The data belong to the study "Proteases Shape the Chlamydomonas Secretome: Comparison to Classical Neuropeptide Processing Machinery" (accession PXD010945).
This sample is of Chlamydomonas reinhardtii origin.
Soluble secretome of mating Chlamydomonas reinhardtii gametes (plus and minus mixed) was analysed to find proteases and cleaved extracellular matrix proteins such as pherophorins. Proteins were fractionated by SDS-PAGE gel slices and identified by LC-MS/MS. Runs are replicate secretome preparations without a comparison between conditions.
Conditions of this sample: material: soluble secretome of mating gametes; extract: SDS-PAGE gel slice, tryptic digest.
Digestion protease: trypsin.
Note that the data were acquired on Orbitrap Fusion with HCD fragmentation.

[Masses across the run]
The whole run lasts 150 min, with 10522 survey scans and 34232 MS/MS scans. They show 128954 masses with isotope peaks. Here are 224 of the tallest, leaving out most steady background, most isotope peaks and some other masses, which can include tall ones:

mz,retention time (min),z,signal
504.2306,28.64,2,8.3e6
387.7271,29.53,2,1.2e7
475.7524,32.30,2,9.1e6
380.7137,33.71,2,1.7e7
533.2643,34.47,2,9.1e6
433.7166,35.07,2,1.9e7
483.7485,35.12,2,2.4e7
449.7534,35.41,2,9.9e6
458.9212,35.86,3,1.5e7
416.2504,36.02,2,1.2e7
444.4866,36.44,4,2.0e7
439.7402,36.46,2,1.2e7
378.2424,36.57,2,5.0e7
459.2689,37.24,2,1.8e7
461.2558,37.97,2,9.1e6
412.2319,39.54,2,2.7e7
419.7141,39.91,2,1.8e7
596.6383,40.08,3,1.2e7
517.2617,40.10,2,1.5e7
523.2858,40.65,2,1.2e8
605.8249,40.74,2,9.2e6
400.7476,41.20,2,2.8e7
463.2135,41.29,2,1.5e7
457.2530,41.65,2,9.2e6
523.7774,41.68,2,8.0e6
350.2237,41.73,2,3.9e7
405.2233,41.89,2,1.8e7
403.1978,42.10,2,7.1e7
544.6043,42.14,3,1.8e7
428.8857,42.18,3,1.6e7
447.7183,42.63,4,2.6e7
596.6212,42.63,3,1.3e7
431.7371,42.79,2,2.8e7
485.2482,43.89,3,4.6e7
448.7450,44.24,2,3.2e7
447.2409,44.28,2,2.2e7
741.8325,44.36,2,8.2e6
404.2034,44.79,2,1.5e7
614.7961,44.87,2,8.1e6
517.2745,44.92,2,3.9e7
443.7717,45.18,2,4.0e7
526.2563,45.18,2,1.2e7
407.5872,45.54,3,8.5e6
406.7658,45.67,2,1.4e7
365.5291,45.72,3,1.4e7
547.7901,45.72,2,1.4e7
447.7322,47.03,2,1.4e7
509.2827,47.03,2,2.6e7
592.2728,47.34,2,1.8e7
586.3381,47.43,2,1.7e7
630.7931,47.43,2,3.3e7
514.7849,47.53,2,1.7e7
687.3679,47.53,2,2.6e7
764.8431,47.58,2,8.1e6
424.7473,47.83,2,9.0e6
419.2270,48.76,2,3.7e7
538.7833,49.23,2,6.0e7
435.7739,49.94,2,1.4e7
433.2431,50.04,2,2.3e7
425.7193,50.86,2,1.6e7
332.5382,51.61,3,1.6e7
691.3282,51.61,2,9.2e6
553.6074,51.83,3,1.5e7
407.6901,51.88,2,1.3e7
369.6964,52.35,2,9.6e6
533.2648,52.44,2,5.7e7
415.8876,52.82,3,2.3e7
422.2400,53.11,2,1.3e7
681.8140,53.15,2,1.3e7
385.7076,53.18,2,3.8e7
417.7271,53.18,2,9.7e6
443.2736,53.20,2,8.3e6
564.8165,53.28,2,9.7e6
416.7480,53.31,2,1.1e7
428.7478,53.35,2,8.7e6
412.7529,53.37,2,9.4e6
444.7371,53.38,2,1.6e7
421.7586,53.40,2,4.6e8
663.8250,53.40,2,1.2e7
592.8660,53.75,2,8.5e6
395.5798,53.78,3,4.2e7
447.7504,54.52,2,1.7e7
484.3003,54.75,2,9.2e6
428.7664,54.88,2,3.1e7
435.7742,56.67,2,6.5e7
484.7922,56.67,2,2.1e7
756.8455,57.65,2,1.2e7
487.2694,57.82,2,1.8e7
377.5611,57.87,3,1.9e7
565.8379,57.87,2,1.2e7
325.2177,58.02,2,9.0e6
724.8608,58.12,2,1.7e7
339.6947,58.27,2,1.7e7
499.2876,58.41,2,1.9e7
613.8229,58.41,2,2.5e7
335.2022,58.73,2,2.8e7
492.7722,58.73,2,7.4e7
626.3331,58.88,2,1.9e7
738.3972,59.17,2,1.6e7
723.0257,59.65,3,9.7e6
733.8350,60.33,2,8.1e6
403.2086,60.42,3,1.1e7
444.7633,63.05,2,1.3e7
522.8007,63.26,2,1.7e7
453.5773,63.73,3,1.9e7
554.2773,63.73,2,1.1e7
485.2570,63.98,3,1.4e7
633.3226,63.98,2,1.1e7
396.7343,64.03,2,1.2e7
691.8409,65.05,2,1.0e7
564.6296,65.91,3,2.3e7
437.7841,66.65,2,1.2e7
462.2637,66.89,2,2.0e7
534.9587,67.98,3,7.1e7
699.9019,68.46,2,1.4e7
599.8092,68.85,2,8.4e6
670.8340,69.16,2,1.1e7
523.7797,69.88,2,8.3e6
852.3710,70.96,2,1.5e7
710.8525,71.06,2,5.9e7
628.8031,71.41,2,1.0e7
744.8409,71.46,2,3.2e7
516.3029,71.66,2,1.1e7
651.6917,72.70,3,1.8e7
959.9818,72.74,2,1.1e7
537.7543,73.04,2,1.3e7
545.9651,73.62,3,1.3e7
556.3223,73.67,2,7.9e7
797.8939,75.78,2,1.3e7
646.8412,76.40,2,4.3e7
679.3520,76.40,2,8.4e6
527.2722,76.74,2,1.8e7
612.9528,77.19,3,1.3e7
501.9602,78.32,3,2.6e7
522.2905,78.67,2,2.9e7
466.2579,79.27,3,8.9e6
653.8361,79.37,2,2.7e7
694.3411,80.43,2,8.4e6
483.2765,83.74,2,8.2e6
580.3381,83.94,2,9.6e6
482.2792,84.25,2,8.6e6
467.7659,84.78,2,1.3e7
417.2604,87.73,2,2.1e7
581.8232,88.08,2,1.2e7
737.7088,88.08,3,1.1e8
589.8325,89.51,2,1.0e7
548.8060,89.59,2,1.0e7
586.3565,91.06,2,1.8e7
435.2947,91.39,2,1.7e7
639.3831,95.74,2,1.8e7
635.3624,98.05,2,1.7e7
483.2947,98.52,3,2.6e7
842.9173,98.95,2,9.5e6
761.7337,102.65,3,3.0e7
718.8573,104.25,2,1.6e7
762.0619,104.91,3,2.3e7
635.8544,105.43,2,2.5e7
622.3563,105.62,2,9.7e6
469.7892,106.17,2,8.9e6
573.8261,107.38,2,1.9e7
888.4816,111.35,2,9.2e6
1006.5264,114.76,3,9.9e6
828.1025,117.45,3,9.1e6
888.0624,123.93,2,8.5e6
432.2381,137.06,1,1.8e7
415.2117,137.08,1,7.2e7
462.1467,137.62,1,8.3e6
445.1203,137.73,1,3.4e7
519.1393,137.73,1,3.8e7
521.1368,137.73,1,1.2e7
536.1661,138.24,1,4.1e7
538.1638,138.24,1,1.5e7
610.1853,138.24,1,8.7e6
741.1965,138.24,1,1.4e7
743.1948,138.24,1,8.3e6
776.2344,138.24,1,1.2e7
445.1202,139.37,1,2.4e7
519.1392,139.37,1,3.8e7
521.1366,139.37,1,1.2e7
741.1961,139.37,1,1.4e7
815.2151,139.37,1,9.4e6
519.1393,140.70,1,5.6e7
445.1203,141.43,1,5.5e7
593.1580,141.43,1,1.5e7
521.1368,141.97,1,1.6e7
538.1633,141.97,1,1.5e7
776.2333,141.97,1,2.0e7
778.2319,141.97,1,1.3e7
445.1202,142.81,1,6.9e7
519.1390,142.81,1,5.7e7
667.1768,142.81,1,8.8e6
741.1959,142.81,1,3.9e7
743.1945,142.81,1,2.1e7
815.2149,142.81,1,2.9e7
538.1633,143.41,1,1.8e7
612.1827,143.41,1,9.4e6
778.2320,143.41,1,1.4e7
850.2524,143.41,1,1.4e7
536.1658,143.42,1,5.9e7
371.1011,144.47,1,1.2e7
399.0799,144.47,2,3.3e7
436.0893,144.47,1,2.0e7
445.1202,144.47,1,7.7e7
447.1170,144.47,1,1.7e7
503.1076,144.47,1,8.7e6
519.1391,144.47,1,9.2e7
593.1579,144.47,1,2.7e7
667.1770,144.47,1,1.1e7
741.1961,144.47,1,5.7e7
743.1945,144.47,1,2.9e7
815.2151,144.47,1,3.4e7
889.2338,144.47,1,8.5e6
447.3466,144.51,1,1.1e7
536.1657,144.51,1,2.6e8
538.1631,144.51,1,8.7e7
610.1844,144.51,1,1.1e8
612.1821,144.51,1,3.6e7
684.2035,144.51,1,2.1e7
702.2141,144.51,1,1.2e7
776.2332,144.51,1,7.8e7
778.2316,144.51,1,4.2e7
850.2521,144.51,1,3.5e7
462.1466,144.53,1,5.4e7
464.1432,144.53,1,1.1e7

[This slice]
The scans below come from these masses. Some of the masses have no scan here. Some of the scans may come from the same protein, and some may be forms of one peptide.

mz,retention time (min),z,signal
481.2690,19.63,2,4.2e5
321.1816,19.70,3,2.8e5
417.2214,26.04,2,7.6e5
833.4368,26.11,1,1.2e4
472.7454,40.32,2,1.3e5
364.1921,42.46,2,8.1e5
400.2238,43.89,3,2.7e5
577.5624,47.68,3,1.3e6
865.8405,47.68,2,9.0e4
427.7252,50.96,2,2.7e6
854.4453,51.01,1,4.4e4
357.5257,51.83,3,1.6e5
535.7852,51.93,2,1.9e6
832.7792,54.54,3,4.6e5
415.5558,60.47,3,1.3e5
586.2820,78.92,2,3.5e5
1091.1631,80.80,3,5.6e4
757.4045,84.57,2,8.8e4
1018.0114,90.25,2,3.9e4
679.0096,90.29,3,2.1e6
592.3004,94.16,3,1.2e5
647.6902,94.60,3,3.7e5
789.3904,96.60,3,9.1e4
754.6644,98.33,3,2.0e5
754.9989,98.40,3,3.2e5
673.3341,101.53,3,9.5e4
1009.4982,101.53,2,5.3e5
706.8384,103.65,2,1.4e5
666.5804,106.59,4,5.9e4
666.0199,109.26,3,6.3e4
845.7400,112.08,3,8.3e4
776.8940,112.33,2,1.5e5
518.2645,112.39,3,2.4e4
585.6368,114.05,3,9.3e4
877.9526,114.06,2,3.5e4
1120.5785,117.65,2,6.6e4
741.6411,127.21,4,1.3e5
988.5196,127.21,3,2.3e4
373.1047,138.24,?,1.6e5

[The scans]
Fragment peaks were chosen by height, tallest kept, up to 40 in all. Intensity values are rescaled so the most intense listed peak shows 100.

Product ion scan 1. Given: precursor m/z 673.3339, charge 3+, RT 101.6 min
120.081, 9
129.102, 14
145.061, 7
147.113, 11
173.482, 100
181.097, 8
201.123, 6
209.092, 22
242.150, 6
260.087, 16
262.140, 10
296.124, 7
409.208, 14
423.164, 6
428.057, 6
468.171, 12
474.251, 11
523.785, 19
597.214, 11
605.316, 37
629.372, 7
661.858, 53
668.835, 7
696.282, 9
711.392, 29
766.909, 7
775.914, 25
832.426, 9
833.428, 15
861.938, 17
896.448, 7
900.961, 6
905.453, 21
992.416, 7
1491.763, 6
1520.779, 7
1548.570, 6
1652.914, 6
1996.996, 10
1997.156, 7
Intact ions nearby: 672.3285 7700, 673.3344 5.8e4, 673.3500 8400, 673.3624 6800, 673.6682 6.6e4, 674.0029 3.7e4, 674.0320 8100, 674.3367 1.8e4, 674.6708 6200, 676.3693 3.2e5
Ranking:
- [Gln->pyro-Glu]-QPSGDEVLYVRPDAVFDK 99%
Protein: glucose-6-phosphate 1-epimerase (CHLRE_16g677450v5, A0A2K3CVA1)
Matched peaks: 147.113 y1 | 262.140 y2 | 409.208 y3 | 474.251 y8^2+ | 523.785 y9^2+ | 605.316 y10^2+ | 661.858 y11^2+ | 711.392 y12^2+ | 775.914 y13^2+ | 833.428 y14^2+ | 861.938 y15^2+ | 905.453 y16^2+ | 209.092 b2 | 296.124 b3 | 468.171 b5 | 597.214 b6 | 696.282 b7 | 129.102 y1-18 | 766.909 y13-18^2+ | 896.448 y16-18^2+ | 181.097 a2 | 145.061 int. SG | 260.087 int. SGD | 120.081 imm. F

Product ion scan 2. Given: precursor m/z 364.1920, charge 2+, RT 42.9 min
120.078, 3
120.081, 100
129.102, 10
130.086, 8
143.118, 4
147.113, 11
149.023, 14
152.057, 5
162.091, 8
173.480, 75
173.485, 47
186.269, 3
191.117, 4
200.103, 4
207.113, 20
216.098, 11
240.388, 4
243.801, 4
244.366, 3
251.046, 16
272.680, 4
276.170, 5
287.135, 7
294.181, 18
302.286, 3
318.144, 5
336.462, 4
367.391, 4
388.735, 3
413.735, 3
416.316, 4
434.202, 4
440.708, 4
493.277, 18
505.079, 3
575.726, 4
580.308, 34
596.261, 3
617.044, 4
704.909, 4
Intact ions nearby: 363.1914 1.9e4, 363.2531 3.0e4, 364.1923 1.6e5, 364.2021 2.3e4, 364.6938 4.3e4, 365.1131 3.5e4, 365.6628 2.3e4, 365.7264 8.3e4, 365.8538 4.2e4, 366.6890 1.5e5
Ranking:
- FSGAAFK 95%
Protein: MI domain-containing protein (CHLRE_12g529950v5, A0A2K3D4R1)
Matched peaks: 147.113 y1 | 294.181 y2 | 493.277 y5 | 580.308 y6 | 434.202 b5 | 129.102 y1-18 | 130.086 y1-17 | 276.170 y2-18 | 207.113 a2 | 200.103 int. GAA | 216.098 int. SGA | 287.135 int. SGAA | 120.081 imm. F

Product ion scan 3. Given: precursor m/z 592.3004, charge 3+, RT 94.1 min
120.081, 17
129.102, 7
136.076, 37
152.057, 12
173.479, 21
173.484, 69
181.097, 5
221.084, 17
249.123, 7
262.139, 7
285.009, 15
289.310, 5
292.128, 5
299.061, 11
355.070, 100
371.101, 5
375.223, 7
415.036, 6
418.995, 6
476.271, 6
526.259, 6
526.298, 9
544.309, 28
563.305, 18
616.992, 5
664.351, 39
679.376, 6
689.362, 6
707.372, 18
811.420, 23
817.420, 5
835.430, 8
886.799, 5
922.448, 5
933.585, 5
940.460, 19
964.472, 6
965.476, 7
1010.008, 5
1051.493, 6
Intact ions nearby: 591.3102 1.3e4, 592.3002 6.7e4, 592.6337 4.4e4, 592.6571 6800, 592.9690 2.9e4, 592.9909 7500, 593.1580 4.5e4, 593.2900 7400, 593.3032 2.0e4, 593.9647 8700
Ranking:
- KSQSLYQEFTSTLDK 99%
Protein: MI domain-containing protein (CHLRE_12g529950v5, A0A2K3D4R1)
Matched peaks: 262.139 y2 | 375.223 y3 | 476.271 y4 | 563.305 y5 | 664.351 y6 | 811.420 y7 | 940.460 y8 | 544.309 b5 | 707.372 b6 | 835.430 b7 | 964.472 b8 | 129.102 y1-18 | 922.448 y8-18 | 1051.493 y9-17 | 526.298 b5-18 | 689.362 b6-18 | 817.420 b7-18 | 679.376 a6 | 249.123 int. FT | 292.128 int. YQ | 120.081 imm. F | 136.076 imm. Y | 965.476 b8 13C

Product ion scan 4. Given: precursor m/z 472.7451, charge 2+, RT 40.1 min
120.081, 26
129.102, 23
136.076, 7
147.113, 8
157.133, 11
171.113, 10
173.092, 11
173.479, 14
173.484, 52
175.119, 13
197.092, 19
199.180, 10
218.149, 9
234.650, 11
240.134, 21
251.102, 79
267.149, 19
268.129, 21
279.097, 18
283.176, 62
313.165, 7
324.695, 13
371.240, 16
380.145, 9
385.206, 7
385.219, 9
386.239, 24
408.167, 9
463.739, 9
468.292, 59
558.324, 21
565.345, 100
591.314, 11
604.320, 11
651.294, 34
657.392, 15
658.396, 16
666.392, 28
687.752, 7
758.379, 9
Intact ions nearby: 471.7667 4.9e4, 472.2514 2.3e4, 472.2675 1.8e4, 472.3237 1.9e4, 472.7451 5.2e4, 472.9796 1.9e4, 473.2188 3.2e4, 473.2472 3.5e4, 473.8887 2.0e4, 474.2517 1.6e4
Ranking:
- DYTPPPVR 99%
Protein: MI domain-containing protein (CHLRE_12g529950v5, A0A2K3D4R1)
Matched peaks: 175.119 y1 | 371.240 y3 | 468.292 y4 | 234.650 y4^2+ | 565.345 y5 | 283.176 y5^2+ | 666.392 y6 | 279.097 b2 | 380.145 b3 | 324.695 y6-18^2+ | 251.102 a2 | 463.739 precursor-18^2+ | 136.076 imm. Y

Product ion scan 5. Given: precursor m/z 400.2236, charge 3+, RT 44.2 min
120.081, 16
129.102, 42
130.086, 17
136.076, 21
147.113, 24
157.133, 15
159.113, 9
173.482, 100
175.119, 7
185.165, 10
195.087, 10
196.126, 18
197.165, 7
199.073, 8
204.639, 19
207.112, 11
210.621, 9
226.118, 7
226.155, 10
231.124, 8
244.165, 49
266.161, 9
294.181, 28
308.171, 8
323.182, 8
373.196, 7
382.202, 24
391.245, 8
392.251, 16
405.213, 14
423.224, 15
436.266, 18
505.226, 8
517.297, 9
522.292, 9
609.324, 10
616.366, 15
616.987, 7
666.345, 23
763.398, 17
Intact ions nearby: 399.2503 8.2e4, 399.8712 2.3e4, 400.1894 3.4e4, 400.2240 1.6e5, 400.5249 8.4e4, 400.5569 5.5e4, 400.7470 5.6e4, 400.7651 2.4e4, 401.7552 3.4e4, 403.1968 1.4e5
Ranking:
- KHGIPGSVEFK 99%
Protein: glucose-6-phosphate 1-epimerase (CHLRE_16g677450v5, A0A2K3CVA1)
Matched peaks: 147.113 y1 | 294.181 y2 | 423.224 y3 | 522.292 y4 | 609.324 y5 | 666.345 y6 | 763.398 y7 | 382.202 y7^2+ | 266.161 b2 | 323.182 b3 | 436.266 b4 | 129.102 y1-18 | 130.086 y1-17 | 405.213 y3-18 | 373.196 y7-18^2+ | 308.171 int. HGI | 120.081 imm. F

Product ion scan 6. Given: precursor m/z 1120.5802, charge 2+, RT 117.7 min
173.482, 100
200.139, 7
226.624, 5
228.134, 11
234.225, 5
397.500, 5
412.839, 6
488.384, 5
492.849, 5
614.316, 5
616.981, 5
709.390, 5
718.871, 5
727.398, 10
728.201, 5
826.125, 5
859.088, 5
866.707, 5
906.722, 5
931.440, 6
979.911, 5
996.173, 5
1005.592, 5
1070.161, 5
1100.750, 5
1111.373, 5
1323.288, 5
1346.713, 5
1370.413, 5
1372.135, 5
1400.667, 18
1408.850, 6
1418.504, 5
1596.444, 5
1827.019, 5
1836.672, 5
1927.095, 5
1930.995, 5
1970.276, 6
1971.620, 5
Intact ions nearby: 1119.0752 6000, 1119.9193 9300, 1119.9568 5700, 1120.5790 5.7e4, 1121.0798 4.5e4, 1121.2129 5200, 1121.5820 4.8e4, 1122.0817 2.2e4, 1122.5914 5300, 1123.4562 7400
Ranking:
- NIASLDLLPQLMEGDASVEPK 90%
Protein: MI domain-containing protein (CHLRE_12g529950v5, A0A2K3D4R1)
Matched peaks: 931.440 y9 | 1400.667 y13 | 228.134 b2 | 614.316 b6 | 727.398 b7 | 709.390 b7-18 | 200.139 a2

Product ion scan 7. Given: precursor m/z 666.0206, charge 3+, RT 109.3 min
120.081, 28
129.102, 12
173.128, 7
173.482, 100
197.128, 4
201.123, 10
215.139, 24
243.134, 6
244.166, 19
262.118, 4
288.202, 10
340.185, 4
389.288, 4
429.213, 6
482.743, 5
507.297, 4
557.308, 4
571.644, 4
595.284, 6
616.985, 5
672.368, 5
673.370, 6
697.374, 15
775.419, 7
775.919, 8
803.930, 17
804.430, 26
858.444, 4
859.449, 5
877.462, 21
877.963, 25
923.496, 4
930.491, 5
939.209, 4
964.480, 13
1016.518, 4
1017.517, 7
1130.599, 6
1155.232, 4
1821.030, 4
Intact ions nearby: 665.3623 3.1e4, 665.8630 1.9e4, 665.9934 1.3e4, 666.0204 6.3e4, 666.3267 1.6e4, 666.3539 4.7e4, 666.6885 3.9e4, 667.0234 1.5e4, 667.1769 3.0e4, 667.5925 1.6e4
Ranking:
- ELFGGVSTLKPLESYMPK 90%
Protein: Uncharacterized protein (CHLRE_06g308850v5, A0A2K3DRI2)
Matched peaks: 244.166 y2 | 964.480 y8 | 482.743 y8^2+ | 697.374 y12^2+ | 775.419 y14^2+ | 803.930 y15^2+ | 877.462 y16^2+ | 243.134 b2 | 129.102 y1-18 | 429.213 b4-18 | 215.139 a2 | 262.118 int. FGG | 340.185 int. PLE | 120.081 imm. F | 775.919 y14^2+ 13C | 804.430 y15^2+ 13C | 877.963 y16^2+ 13C

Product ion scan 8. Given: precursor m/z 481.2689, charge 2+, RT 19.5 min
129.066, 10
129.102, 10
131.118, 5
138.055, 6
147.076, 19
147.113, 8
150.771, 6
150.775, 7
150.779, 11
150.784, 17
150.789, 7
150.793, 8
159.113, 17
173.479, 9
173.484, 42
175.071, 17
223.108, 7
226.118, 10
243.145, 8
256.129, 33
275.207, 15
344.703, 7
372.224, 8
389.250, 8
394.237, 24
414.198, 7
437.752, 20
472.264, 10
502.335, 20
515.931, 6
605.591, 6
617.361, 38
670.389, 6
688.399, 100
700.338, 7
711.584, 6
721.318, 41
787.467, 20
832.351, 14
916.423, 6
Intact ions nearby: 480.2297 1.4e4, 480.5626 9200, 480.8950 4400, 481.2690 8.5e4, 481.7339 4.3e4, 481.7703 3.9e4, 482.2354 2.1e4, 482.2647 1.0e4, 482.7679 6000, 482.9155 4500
Ranking:
- SSVADLNKK 99%
Protein: glucose-6-phosphate 1-epimerase (CHLRE_16g677450v5, A0A2K3CVA1)
Matched peaks: 147.113 y1 | 275.207 y2 | 389.250 y3 | 502.335 y4 | 617.361 y5 | 688.399 y6 | 344.703 y6^2+ | 787.467 y7 | 394.237 y7^2+ | 437.752 y8^2+ | 175.071 b2 | 129.102 y1-18 | 372.224 y3-17 | 670.389 y6-18 | 256.129 b3-18 | 147.076 a2 | 472.264 precursor-18^2+ | 243.145 int. NK | 414.198 int. ADLN

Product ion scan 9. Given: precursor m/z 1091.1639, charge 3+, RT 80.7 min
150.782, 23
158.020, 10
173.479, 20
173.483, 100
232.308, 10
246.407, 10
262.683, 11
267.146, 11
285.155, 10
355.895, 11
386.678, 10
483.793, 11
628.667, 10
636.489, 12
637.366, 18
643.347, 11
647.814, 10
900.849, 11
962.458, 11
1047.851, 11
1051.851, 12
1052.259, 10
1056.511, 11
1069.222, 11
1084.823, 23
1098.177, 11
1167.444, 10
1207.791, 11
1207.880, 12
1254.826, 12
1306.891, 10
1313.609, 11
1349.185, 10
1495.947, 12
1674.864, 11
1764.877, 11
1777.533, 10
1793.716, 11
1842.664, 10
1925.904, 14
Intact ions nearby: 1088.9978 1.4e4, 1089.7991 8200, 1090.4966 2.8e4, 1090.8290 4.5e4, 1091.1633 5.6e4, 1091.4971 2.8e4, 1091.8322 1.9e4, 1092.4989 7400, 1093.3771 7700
Ranking:
- INGPDM[Oxidation]SQFEDEDANFSAPVEHSVPAPQPK picked at isotope +2 60%
Protein: Uncharacterized protein (CHLRE_06g308850v5, A0A2K3DRI2), if the peptide is right
Matched peaks: 637.366 y6 | 643.347 y12^2+ | 1313.609 y24^2+ | 285.155 b3 | 267.146 b3-18 | 1084.823 precursor-17^3+

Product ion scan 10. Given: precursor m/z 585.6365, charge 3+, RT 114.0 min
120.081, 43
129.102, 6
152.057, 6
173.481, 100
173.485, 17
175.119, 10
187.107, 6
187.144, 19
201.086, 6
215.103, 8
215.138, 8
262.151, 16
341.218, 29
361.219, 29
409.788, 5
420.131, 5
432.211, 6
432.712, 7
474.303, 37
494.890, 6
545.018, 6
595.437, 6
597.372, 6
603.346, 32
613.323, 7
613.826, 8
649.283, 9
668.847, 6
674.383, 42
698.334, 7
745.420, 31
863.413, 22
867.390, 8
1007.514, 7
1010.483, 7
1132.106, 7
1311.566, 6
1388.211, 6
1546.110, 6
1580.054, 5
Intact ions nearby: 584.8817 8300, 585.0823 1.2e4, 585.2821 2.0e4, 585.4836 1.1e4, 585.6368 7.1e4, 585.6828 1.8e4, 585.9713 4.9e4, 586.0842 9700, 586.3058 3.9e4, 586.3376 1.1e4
Ranking:
- TLKEFEDFAAELVSR 99%
Protein: Uncharacterized protein (CHLRE_06g308850v5, A0A2K3DRI2)
Matched peaks: 175.119 y1 | 262.151 y2 | 361.219 y3 | 474.303 y4 | 603.346 y5 | 674.383 y6 | 745.420 y7 | 1007.514 y9 | 215.138 b2 | 863.413 b7 | 432.211 b7^2+ | 1010.483 b8 | 187.144 a2 | 187.107 int. VS | 201.086 int. AE | 120.081 imm. F | 432.712 b7^2+ 13C

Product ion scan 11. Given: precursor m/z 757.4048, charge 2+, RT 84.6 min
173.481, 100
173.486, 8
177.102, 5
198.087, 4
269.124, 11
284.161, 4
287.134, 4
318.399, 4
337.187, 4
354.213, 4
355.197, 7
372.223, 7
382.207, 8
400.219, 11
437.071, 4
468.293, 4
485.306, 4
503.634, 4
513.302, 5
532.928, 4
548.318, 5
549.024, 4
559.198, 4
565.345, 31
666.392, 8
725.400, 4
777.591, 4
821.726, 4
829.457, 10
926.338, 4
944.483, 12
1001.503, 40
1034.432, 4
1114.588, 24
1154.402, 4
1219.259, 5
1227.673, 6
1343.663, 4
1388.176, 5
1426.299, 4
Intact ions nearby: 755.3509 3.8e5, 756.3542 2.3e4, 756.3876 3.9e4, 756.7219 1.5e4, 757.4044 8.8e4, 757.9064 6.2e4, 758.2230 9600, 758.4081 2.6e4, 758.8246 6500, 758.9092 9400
Relative to scan 4, this peptide measures about 569.32 Da heavier. Recurring here: scan 4's y4, y5 and y6.
Ranking:
- GASALLGDYTPPPVR 99%
Protein: MI domain-containing protein (CHLRE_12g529950v5, A0A2K3D4R1)
Matched peaks: 468.293 y4 | 565.345 y5 | 666.392 y6 | 829.457 y7 | 944.483 y8 | 1001.503 y9 | 1114.588 y10 | 1227.673 y11 | 287.134 b4 | 400.219 b5 | 513.302 b6 | 354.213 y3-17 | 548.318 y5-17 | 198.087 b3-18 | 269.124 b4-18 | 382.207 b5-18 | 372.223 a5 | 485.306 a6

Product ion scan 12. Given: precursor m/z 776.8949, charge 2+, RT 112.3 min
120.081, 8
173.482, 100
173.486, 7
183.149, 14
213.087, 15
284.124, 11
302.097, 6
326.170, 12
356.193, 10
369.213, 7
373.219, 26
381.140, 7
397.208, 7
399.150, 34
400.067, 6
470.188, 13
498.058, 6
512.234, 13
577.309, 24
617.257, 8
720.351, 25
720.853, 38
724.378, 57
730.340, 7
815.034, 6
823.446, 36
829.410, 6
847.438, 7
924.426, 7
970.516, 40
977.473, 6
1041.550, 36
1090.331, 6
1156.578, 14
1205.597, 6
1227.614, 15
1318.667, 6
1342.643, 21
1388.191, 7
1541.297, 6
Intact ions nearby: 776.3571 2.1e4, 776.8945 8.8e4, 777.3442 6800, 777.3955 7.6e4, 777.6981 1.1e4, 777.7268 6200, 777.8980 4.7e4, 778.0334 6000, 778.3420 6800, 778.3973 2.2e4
Ranking:
- LPDADAFVFGFPTR 99%
Protein: NAD(P)H dehydrogenase (quinone) (CHLRE_10g456000v5, A8I0H0)
Matched peaks: 373.219 y3 | 577.309 y5 | 724.378 y6 | 823.446 y7 | 970.516 y8 | 1041.550 y9 | 1156.578 y10 | 1227.614 y11 | 1342.643 y12 | 720.351 y13^2+ | 326.170 b3 | 397.208 b4 | 512.234 b5 | 730.340 b7 | 829.410 b8 | 356.193 y3-17 | 183.149 a2 | 369.213 a4 | 213.087 int. PD | 284.124 int. PDA | 302.097 int. DAD | 399.150 int. PDAD | 470.188 int. PDADA | 617.257 int. PDADAF | 120.081 imm. F | 720.853 y13^2+ 13C

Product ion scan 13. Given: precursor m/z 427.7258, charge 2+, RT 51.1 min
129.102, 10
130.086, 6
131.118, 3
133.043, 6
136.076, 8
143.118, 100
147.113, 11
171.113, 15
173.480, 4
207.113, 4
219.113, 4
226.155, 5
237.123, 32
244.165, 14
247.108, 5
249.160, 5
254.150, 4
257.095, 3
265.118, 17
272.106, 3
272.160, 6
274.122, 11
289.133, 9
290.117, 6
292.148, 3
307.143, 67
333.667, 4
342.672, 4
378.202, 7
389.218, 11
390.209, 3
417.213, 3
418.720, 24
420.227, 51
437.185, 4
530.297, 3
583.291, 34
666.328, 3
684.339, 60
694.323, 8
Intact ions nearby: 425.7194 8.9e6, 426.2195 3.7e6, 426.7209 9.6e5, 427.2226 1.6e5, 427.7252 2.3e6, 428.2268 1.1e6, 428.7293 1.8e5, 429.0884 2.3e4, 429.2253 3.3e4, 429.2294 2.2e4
Ranking:
- GLTYLC[Carbamidomethyl]K 99%
Protein: glucose-6-phosphate 1-epimerase (CHLRE_16g677450v5, A0A2K3CVA1)
Matched peaks: 147.113 y1 | 307.143 y2 | 420.227 y3 | 583.291 y4 | 292.148 y4^2+ | 684.339 y5 | 342.672 y5^2+ | 171.113 b2 | 272.160 b3 | 129.102 y1-18 | 130.086 y1-17 | 289.133 y2-18 | 290.117 y2-17 | 666.328 y5-18 | 333.667 y5-18^2+ | 390.209 y6-18^2+ | 254.150 b3-18 | 417.213 b4-18 | 530.297 b5-18 | 143.118 a2 | 244.165 a3 | 418.720 precursor-18^2+ | 237.123 int. TY-28 | 247.108 int. TY-18 | 265.118 int. TY | 274.122 int. LC[Carbamidomethyl] | 378.202 int. LTY | 437.185 int. YLC[Carbamidomethyl] | 133.043 imm. C(cam) | 136.076 imm. Y

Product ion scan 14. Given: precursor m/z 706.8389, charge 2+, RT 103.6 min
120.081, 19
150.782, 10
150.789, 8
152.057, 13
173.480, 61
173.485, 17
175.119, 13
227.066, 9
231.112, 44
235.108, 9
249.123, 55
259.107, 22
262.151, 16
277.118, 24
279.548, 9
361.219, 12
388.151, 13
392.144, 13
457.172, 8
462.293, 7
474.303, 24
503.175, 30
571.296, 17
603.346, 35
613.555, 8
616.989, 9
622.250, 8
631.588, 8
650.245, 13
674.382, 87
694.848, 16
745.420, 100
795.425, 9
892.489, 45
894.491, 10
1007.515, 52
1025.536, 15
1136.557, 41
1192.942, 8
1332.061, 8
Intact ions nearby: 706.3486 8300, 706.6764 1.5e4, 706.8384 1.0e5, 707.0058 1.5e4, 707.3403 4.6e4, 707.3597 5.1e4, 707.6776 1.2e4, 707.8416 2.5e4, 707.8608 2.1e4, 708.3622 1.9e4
Against scan 10, the neutral mass is about 342.22 Da lighter. Recurring here: that scan's y1, y2, y3, y4, y5, y6, y7 and y9.
Ranking:
- EFEDFAAELVSR 99%
Protein: Uncharacterized protein (CHLRE_06g308850v5, A0A2K3DRI2)
Matched peaks: 175.119 y1 | 262.151 y2 | 361.219 y3 | 474.303 y4 | 603.346 y5 | 674.382 y6 | 745.420 y7 | 892.489 y8 | 1007.515 y9 | 1136.557 y10 | 277.118 b2 | 259.107 b2-18 | 388.151 b3-18 | 503.175 b4-18 | 650.245 b5-18 | 249.123 a2 | 392.144 int. FED | 120.081 imm. F

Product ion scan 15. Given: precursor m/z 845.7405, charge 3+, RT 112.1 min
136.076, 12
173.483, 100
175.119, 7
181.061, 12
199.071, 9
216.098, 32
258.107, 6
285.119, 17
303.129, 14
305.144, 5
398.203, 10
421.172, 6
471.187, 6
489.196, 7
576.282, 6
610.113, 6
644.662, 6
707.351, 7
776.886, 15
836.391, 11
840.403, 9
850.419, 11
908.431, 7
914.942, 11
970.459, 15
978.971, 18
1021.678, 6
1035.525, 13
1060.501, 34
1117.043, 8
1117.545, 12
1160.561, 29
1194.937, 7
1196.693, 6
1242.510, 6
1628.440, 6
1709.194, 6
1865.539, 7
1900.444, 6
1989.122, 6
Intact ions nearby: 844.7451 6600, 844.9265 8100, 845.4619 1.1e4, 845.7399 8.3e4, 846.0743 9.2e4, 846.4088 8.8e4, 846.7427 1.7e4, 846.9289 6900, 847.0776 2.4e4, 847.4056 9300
Ranking:
- SQSLYQEFTSTLDKAEATTC[Carbamidomethyl]VR 90%
Protein: MI domain-containing protein (CHLRE_12g529950v5, A0A2K3D4R1)
Matched peaks: 175.119 y1 | 707.351 y6 | 1035.525 y9 | 776.886 y14^2+ | 978.971 y17^2+ | 1060.501 y18^2+ | 1117.043 y19^2+ | 1160.561 y20^2+ | 216.098 b2 | 303.129 b3 | 850.419 b15^2+ | 914.942 b16^2+ | 970.459 y17-17^2+ | 199.071 b2-17 | 285.119 b3-18 | 398.203 b4-18 | 258.107 int. QE | 421.172 int. YQE | 136.076 imm. Y | 1117.545 y19^2+ 13C

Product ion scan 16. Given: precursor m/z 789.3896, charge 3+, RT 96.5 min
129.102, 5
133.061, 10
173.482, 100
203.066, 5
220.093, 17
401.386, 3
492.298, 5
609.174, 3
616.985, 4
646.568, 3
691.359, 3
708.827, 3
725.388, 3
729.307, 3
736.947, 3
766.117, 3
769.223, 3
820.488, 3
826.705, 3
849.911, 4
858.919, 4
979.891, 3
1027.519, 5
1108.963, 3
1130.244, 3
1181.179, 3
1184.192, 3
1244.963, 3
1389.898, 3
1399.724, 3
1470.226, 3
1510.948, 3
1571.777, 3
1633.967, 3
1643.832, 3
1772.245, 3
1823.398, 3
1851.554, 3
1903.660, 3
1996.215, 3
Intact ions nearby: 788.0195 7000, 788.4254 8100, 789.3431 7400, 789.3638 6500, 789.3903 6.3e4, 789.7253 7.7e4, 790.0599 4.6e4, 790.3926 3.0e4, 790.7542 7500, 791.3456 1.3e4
Ranking:
- AATVKPGESWTATVTM[Oxidation]SVVDVSN 60%
Protein: glucose-6-phosphate 1-epimerase (CHLRE_16g677450v5, A0A2K3CVA1), if the peptide is right
Matched peaks: 133.061 y1 | 220.093 y2 | 1027.519 b10 | 1399.724 b14 | 203.066 y2-17 | 691.359 b14-18^2+ | 858.919 b17-18^2+

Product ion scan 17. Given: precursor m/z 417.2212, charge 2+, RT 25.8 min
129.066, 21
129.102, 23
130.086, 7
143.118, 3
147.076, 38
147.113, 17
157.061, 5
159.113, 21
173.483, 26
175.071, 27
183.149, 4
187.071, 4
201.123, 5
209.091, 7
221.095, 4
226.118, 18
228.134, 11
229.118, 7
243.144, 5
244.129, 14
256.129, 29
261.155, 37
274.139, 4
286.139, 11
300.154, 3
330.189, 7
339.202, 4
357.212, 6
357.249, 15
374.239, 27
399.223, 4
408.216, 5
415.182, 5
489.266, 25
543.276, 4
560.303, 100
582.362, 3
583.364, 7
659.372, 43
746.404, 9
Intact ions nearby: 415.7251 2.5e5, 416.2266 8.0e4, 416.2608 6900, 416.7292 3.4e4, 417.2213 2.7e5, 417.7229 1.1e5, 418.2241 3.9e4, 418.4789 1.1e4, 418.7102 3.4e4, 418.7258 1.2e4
Compared with scan 8, this peptide measures about 128.10 Da lighter. Recurring here: scan 8's b2 and y1. Shifted by that mass: scan 8's y3 to 261.155 (y2 here), y4 to 374.239 (y3 here), y5 to 489.266 (y4 here), y6 to 560.303 (y5 here), y7 to 659.372 (y6 here).
Ranking:
- SSVADLNK 99%
Protein: glucose-6-phosphate 1-epimerase (CHLRE_16g677450v5, A0A2K3CVA1)
Matched peaks: 147.113 y1 | 261.155 y2 | 374.239 y3 | 489.266 y4 | 560.303 y5 | 659.372 y6 | 330.189 y6^2+ | 746.404 y7 | 175.071 b2 | 274.139 b3 | 129.102 y1-18 | 130.086 y1-17 | 243.144 y2-18 | 244.129 y2-17 | 357.212 y3-17 | 543.276 y5-17 | 157.061 b2-18 | 256.129 b3-18 | 147.076 a2 | 408.216 precursor-18^2+ | 187.071 int. AD | 201.123 int. DL-28 | 228.134 int. LN | 229.118 int. DL | 286.139 int. VAD | 300.154 int. ADL | 399.223 int. VADL

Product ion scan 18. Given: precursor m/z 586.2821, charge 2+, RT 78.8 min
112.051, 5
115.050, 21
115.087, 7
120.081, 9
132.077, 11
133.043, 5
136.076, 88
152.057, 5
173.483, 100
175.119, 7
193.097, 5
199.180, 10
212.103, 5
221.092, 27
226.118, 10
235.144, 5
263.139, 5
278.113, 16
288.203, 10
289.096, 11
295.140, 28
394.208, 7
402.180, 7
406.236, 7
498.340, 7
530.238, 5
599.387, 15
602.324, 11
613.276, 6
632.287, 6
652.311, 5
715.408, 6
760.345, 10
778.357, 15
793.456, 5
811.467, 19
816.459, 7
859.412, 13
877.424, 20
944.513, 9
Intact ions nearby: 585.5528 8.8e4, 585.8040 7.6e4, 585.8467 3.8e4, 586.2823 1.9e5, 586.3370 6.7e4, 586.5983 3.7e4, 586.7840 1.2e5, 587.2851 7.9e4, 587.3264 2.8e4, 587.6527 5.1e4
Ranking: unknown

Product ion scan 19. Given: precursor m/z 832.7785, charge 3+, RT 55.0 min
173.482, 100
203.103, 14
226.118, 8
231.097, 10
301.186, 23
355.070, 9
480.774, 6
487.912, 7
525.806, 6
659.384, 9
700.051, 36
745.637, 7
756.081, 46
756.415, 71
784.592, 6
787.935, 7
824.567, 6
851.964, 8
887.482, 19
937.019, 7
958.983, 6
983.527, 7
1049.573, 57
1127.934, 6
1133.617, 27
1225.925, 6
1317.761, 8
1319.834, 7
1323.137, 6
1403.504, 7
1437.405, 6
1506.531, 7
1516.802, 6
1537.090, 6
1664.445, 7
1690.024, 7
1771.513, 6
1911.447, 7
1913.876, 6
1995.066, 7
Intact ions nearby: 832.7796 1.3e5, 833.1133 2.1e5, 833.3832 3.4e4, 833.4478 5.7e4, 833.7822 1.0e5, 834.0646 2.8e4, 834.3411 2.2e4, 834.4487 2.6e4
Ranking:
- TEPAPQVAQQEPVAPSRPAAVAPGK 90%
Protein: MI domain-containing protein (CHLRE_12g529950v5, A0A2K3D4R1)
Matched peaks: 301.186 y3 | 525.806 y11^2+ | 1317.761 y14 | 659.384 y14^2+ | 787.935 y16^2+ | 851.964 y17^2+ | 887.482 y18^2+ | 937.019 y19^2+ | 1049.573 y21^2+ | 1133.617 y23^2+ | 756.081 y23^3+ | 231.097 b2 | 203.103 a2 | 226.118 int. APG | 756.415 y23^3+ 13C

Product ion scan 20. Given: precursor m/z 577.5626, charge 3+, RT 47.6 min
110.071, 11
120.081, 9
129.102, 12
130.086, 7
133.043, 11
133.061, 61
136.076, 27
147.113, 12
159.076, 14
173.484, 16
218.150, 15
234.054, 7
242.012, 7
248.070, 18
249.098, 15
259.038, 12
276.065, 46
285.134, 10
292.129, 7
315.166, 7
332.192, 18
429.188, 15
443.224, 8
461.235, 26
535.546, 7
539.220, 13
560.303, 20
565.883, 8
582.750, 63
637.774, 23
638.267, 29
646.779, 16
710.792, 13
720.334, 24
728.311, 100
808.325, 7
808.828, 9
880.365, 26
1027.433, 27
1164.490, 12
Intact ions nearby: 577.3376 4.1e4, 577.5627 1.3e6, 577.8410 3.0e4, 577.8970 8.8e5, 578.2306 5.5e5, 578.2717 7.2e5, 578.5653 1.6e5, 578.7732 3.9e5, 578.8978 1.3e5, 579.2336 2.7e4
Ranking:
- DC[Carbamidomethyl]YQHFC[Carbamidomethyl]C[Carbamidomethyl]VENAK 99%
Protein: glucose-6-phosphate 1-epimerase (CHLRE_16g677450v5, A0A2K3CVA1)
Matched peaks: 147.113 y1 | 218.150 y2 | 332.192 y3 | 461.235 y4 | 560.303 y5 | 720.334 y6 | 880.365 y7 | 1027.433 y8 | 1164.490 y9 | 582.750 y9^2+ | 646.779 y10^2+ | 728.311 y11^2+ | 808.325 y12^2+ | 539.220 y12^3+ | 276.065 b2 | 129.102 y1-18 | 130.086 y1-17 | 315.166 y3-17 | 443.224 y4-18 | 637.774 y10-18^2+ | 638.267 y10-17^2+ | 248.070 a2 | 285.134 int. HF | 292.129 int. YQ | 429.188 int. YQH | 110.071 imm. H | 120.081 imm. F | 133.043 imm. C(cam) | 136.076 imm. Y | 808.828 y12^2+ 13C

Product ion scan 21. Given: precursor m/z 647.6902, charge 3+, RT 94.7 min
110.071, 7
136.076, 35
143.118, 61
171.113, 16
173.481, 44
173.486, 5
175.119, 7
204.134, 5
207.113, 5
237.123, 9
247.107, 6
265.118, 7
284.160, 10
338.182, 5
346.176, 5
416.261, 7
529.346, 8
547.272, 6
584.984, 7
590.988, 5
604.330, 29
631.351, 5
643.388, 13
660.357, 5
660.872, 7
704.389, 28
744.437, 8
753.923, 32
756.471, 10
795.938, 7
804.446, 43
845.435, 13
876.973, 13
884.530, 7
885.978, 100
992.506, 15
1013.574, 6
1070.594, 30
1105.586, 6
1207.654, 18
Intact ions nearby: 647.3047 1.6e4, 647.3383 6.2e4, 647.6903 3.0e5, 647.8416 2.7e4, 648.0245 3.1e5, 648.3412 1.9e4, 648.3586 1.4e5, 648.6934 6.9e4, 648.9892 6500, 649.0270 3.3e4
Ranking:
- AVYTVSLHGEQLNLQLR 99%
Protein: glucose-6-phosphate 1-epimerase (CHLRE_16g677450v5, A0A2K3CVA1)
Matched peaks: 175.119 y1 | 416.261 y3 | 529.346 y4 | 643.388 y5 | 756.471 y6 | 884.530 y7 | 1013.574 y8 | 1070.594 y9 | 1207.654 y10 | 604.330 y10^2+ | 660.872 y11^2+ | 704.389 y12^2+ | 753.923 y13^2+ | 804.446 y14^2+ | 885.978 y15^2+ | 590.988 y15^3+ | 171.113 b2 | 795.938 y14-17^2+ | 876.973 y15-18^2+ | 143.118 a2 | 237.123 int. YT-28 | 247.107 int. YT-18 | 265.118 int. YT | 338.182 int. SLH | 110.071 imm. H | 136.076 imm. Y

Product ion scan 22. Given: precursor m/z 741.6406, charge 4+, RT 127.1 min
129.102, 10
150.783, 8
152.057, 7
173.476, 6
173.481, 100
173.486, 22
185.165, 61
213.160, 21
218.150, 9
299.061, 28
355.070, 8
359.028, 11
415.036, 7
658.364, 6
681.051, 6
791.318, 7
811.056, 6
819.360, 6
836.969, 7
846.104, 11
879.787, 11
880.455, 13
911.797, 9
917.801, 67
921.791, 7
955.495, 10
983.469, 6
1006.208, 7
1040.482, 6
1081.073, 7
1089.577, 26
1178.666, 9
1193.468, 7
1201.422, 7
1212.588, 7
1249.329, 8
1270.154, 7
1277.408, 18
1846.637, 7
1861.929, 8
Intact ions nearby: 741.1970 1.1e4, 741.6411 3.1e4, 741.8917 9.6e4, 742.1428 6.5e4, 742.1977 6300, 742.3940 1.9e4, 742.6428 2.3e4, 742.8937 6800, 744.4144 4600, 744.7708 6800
Ranking:
- VINTDDKPFDFTAALHTYIEVLEIAK 90%
Protein: glucose-6-phosphate 1-epimerase (CHLRE_16g677450v5, A0A2K3CVA1)
Matched peaks: 218.150 y2 | 1178.666 y10 | 658.364 y11^2+ | 1089.577 y19^2+ | 846.104 y22^3+ | 879.787 y23^3+ | 917.801 y24^3+ | 955.495 y25^3+ | 213.160 b2 | 129.102 y1-18 | 1081.073 y19-17^2+ | 185.165 a2

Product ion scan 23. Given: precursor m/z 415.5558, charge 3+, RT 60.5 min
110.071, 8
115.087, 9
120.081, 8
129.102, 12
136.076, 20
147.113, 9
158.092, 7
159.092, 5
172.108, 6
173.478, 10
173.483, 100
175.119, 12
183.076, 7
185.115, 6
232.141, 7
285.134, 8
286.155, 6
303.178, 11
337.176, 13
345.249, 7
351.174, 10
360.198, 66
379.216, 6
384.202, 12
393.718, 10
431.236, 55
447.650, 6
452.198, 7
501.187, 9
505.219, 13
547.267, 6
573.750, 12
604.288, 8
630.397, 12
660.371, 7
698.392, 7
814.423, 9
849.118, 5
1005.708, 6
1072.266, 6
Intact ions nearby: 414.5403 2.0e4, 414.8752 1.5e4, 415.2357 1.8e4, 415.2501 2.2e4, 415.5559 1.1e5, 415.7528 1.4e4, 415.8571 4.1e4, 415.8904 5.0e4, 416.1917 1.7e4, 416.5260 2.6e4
Ranking:
- VFHYGPLAGAGR 99%
Protein: protein-ribulosamine 3-kinase (CHLRE_12g542202v5, A0A2K3D715)
Matched peaks: 175.119 y1 | 232.141 y2 | 303.178 y3 | 360.198 y4 | 431.236 y5 | 698.392 y8 | 384.202 b3 | 547.267 b4 | 604.288 b5 | 351.174 b6^2+ | 814.423 b7 | 158.092 y1-17 | 285.134 int. FH | 505.219 int. FHYG | 110.071 imm. H | 120.081 imm. F | 136.076 imm. Y

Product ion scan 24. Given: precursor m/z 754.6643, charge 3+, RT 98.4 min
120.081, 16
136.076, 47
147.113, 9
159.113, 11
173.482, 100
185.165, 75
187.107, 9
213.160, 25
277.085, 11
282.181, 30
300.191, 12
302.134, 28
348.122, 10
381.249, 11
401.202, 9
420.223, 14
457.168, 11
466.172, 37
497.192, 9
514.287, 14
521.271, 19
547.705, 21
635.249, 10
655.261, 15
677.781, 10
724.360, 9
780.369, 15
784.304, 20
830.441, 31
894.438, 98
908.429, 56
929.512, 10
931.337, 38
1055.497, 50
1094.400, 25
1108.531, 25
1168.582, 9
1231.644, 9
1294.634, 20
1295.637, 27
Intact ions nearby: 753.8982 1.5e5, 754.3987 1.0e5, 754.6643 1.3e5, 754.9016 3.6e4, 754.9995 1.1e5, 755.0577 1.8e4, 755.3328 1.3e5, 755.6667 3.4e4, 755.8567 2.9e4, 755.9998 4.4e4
Ranking:
- HAC[Carbamidomethyl]GASAEM[Oxidation]YLFGAC[Carbamidomethyl]VTSWK 99%
Protein: glucose-6-phosphate 1-epimerase (CHLRE_16g677450v5, A0A2K3CVA1)
Matched peaks: 147.113 y1 | 420.223 y3 | 521.271 y4 | 780.369 y6 | 908.429 y8 | 1055.497 y9 | 1168.582 y10 | 497.192 b5 | 655.261 b7 | 784.304 b8 | 931.337 b9 | 466.172 b9^2+ | 1094.400 b10 | 547.705 b10^2+ | 677.781 b12^2+ | 457.168 b9-18^2+ | 277.085 int. EM[Oxidation] | 348.122 int. AEM[Oxidation] | 120.081 imm. F | 136.076 imm. Y

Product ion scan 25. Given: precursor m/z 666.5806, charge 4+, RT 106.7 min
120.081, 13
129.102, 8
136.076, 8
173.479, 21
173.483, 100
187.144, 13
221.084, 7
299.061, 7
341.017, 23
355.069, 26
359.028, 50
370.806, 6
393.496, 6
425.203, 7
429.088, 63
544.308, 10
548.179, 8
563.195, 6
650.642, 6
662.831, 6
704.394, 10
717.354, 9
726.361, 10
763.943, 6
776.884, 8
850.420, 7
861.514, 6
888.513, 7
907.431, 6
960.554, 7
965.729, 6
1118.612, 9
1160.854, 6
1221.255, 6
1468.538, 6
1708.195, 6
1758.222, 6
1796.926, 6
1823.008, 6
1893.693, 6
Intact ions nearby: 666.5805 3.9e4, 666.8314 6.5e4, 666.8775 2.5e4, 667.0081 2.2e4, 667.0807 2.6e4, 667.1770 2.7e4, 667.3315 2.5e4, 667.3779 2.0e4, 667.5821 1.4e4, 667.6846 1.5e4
Ranking:
- KSQSLYQEFTSTLDKAEATTC[Carbamidomethyl]VR 60%
Protein: MI domain-containing protein (CHLRE_12g529950v5, A0A2K3D4R1), if the peptide is right
Matched peaks: 907.431 y8 | 726.361 y13^2+ | 776.884 y14^2+ | 850.420 y15^2+ | 544.308 b5 | 717.354 y13-18^2+ | 120.081 imm. F | 136.076 imm. Y

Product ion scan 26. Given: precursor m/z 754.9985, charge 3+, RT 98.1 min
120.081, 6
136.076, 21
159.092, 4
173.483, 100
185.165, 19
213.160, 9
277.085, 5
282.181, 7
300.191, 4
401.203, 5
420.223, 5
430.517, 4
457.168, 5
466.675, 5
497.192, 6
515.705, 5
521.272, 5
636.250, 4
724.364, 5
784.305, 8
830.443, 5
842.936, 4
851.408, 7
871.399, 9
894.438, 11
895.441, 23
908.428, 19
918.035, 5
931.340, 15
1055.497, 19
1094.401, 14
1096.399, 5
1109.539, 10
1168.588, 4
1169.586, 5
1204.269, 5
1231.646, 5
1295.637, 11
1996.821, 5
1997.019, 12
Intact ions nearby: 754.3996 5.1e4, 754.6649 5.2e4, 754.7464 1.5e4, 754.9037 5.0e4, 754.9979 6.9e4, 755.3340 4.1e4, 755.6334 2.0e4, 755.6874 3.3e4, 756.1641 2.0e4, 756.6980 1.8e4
Ranking:
- HAC[Carbamidomethyl]GASAEM[Oxidation]YLFGAC[Carbamidomethyl]VTSWK picked at isotope +1 90%
Protein: glucose-6-phosphate 1-epimerase (CHLRE_16g677450v5, A0A2K3CVA1)
Matched peaks: 420.223 y3 | 521.272 y4 | 851.408 y7 | 908.428 y8 | 1055.497 y9 | 1168.588 y10 | 497.192 b5 | 784.305 b8 | 931.340 b9 | 1094.401 b10 | 457.168 b9-18^2+ | 120.081 imm. F | 136.076 imm. Y | 159.092 imm. W | 1169.586 y10 13C

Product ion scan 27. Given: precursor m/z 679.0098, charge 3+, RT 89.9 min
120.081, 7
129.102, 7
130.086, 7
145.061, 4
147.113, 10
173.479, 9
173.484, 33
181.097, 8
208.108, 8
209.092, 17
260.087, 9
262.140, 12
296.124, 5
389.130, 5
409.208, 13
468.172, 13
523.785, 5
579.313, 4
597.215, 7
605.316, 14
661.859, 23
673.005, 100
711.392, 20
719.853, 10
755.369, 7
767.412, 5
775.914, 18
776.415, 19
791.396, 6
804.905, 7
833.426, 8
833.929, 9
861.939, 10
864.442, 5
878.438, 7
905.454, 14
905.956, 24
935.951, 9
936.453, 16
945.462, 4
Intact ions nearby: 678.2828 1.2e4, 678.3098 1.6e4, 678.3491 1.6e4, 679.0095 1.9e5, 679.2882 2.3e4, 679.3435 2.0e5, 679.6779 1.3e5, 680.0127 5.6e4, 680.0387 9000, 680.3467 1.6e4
Compared with scan 1, this peptide measures about 17.03 Da heavier. Recurring here: scan 1's y9^2+, y10^2+, y11^2+, y12^2+, y13^2+, y14^2+, y15^2+ and y16^2+.
Ranking:
- QPSGDEVLYVRPDAVFDK 99%
Protein: glucose-6-phosphate 1-epimerase (CHLRE_16g677450v5, A0A2K3CVA1)
Matched peaks: 147.113 y1 | 262.140 y2 | 409.208 y3 | 579.313 y5 | 791.396 y7 | 523.785 y9^2+ | 605.316 y10^2+ | 661.859 y11^2+ | 711.392 y12^2+ | 775.914 y13^2+ | 833.426 y14^2+ | 861.939 y15^2+ | 905.454 y16^2+ | 129.102 y1-18 | 130.086 y1-17 | 945.462 y17-17^2+ | 208.108 b2-18 | 209.092 b2-17 | 296.124 b3-17 | 468.172 b5-17 | 597.215 b6-17 | 719.853 b13-18^2+ | 755.369 b14-18^2+ | 804.905 b15-18^2+ | 878.438 b16-18^2+ | 935.951 b17-18^2+ | 673.005 precursor-18^3+ | 145.061 int. SG | 260.087 int. SGD | 389.130 int. SGDE | 120.081 imm. F | 776.415 y13^2+ 13C | 833.929 y14^2+ 13C | 905.956 y16^2+ 13C | 936.453 b17-18^2+ 13C

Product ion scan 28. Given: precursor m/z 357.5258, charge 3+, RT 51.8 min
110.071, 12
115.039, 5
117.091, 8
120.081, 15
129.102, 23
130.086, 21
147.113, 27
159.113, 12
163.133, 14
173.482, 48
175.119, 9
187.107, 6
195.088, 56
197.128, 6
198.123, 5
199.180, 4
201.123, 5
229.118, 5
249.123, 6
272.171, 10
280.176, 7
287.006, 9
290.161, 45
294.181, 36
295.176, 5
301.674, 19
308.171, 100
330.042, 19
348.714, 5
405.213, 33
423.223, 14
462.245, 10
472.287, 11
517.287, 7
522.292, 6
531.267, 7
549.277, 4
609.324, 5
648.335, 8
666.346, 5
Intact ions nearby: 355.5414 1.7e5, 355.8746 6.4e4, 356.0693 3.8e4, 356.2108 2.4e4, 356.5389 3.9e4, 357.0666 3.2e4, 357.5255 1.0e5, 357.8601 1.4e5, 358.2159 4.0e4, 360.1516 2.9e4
Compared with scan 5, this peptide measures about 128.09 Da lighter. The peaks in common include scan 5's y1, y2, y3, y4, y5 and y6. Shifted by that mass: scan 5's b3 to 195.088 (b2 here), b4 to 308.171 (b3 here).
Ranking:
- HGIPGSVEFK 99%
Protein: glucose-6-phosphate 1-epimerase (CHLRE_16g677450v5, A0A2K3CVA1)
Matched peaks: 147.113 y1 | 294.181 y2 | 423.223 y3 | 522.292 y4 | 609.324 y5 | 666.346 y6 | 195.088 b2 | 308.171 b3 | 462.245 b5 | 549.277 b6 | 129.102 y1-18 | 130.086 y1-17 | 405.213 y3-18 | 290.161 b3-18 | 531.267 b6-18 | 280.176 a3 | 159.113 int. SV-28 | 187.107 int. SV | 201.123 int. VE-28 | 229.118 int. VE | 110.071 imm. H | 120.081 imm. F

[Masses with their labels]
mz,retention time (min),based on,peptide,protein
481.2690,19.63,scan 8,SSVADLNKK,glucose-6-phosphate 1-epimerase (A0A2K3CVA1)
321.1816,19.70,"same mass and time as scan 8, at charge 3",SSVADLNKK,glucose-6-phosphate 1-epimerase (A0A2K3CVA1)
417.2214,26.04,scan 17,SSVADLNK,glucose-6-phosphate 1-epimerase (A0A2K3CVA1)
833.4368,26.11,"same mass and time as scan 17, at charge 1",SSVADLNK,glucose-6-phosphate 1-epimerase (A0A2K3CVA1)
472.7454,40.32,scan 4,DYTPPPVR,MI domain-containing protein (A0A2K3D4R1)
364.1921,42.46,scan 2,FSGAAFK,MI domain-containing protein (A0A2K3D4R1)
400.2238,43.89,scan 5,KHGIPGSVEFK,glucose-6-phosphate 1-epimerase (A0A2K3CVA1)
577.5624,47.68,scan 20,DC[Carbamidomethyl]YQHFC[Carbamidomethyl]C[Carbamidomethyl]VENAK,glucose-6-phosphate 1-epimerase (A0A2K3CVA1)
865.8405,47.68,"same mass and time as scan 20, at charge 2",DC[Carbamidomethyl]YQHFC[Carbamidomethyl]C[Carbamidomethyl]VENAK,glucose-6-phosphate 1-epimerase (A0A2K3CVA1)
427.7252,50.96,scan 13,GLTYLC[Carbamidomethyl]K,glucose-6-phosphate 1-epimerase (A0A2K3CVA1)
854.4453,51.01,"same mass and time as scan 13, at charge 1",GLTYLC[Carbamidomethyl]K,glucose-6-phosphate 1-epimerase (A0A2K3CVA1)
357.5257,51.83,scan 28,HGIPGSVEFK,glucose-6-phosphate 1-epimerase (A0A2K3CVA1)
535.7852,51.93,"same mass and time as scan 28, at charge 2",HGIPGSVEFK,glucose-6-phosphate 1-epimerase (A0A2K3CVA1)
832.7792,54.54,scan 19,TEPAPQVAQQEPVAPSRPAAVAPGK,MI domain-containing protein (A0A2K3D4R1)
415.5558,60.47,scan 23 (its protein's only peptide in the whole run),VFHYGPLAGAGR,protein-ribulosamine 3-kinase (A0A2K3D715) (rests on one peptide)
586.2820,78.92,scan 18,unknown,-
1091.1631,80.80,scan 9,INGPDM[Oxidation]SQFEDEDANFSAPVEHSVPAPQPK picked at isotope +2 (uncertain),"Uncharacterized protein (A0A2K3DRI2), if the peptide is right"
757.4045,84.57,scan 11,GASALLGDYTPPPVR,MI domain-containing protein (A0A2K3D4R1)
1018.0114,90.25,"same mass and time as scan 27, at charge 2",QPSGDEVLYVRPDAVFDK,glucose-6-phosphate 1-epimerase (A0A2K3CVA1)
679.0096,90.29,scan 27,QPSGDEVLYVRPDAVFDK,glucose-6-phosphate 1-epimerase (A0A2K3CVA1)
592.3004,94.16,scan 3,KSQSLYQEFTSTLDK,MI domain-containing protein (A0A2K3D4R1)
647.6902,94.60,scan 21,AVYTVSLHGEQLNLQLR,glucose-6-phosphate 1-epimerase (A0A2K3CVA1)
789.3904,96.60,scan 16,AATVKPGESWTATVTM[Oxidation]SVVDVSN (uncertain),"glucose-6-phosphate 1-epimerase (A0A2K3CVA1), if the peptide is right"
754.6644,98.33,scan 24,HAC[Carbamidomethyl]GASAEM[Oxidation]YLFGAC[Carbamidomethyl]VTSWK,glucose-6-phosphate 1-epimerase (A0A2K3CVA1)
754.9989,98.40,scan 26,HAC[Carbamidomethyl]GASAEM[Oxidation]YLFGAC[Carbamidomethyl]VTSWK picked at isotope +1,glucose-6-phosphate 1-epimerase (A0A2K3CVA1)
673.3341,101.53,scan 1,[Gln->pyro-Glu]-QPSGDEVLYVRPDAVFDK,glucose-6-phosphate 1-epimerase (A0A2K3CVA1)
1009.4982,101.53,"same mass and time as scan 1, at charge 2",[Gln->pyro-Glu]-QPSGDEVLYVRPDAVFDK,glucose-6-phosphate 1-epimerase (A0A2K3CVA1)
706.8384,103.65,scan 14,EFEDFAAELVSR,Uncharacterized protein (A0A2K3DRI2)
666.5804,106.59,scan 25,KSQSLYQEFTSTLDKAEATTC[Carbamidomethyl]VR (uncertain),"MI domain-containing protein (A0A2K3D4R1), if the peptide is right"
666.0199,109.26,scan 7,ELFGGVSTLKPLESYMPK,Uncharacterized protein (A0A2K3DRI2)
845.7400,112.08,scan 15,SQSLYQEFTSTLDKAEATTC[Carbamidomethyl]VR,MI domain-containing protein (A0A2K3D4R1)
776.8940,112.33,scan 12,LPDADAFVFGFPTR,NAD(P)H dehydrogenase (quinone) (A8I0H0)
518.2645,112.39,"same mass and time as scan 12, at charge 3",LPDADAFVFGFPTR,NAD(P)H dehydrogenase (quinone) (A8I0H0)
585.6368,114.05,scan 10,TLKEFEDFAAELVSR,Uncharacterized protein (A0A2K3DRI2)
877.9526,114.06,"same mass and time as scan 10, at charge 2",TLKEFEDFAAELVSR,Uncharacterized protein (A0A2K3DRI2)
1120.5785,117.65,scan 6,NIASLDLLPQLMEGDASVEPK,MI domain-containing protein (A0A2K3D4R1)
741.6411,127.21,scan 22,VINTDDKPFDFTAALHTYIEVLEIAK,glucose-6-phosphate 1-epimerase (A0A2K3CVA1)
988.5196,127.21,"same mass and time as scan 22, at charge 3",VINTDDKPFDFTAALHTYIEVLEIAK,glucose-6-phosphate 1-epimerase (A0A2K3CVA1)
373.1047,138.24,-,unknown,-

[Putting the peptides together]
- Scans 1, 5, 8, 13, 17, 20, 21, 22, 24, 26, 27 and 28: 10 peptides of glucose-6-phosphate 1-epimerase (CHLRE_16g677450v5, A0A2K3CVA1). These scans cover residues 35-53, 66-103, 172-214, 222-228 and 293-305 of its 331 residues. Scan 16 may belong here too.
- Scans 2, 3, 4, 6, 11, 15 and 19: 7 peptides of MI domain-containing protein (CHLRE_12g529950v5, A0A2K3D4R1). These scans cover residues 400-414, 421-445, 455-477, 561-581 and 584-590 of its 644 residues. Scan 25 may belong here too.
- Scans 7, 10 and 14: 3 peptides of Uncharacterized protein (CHLRE_06g308850v5, A0A2K3DRI2). These scans cover residues 114-146 of its 236 residues. Scan 9 may belong here too.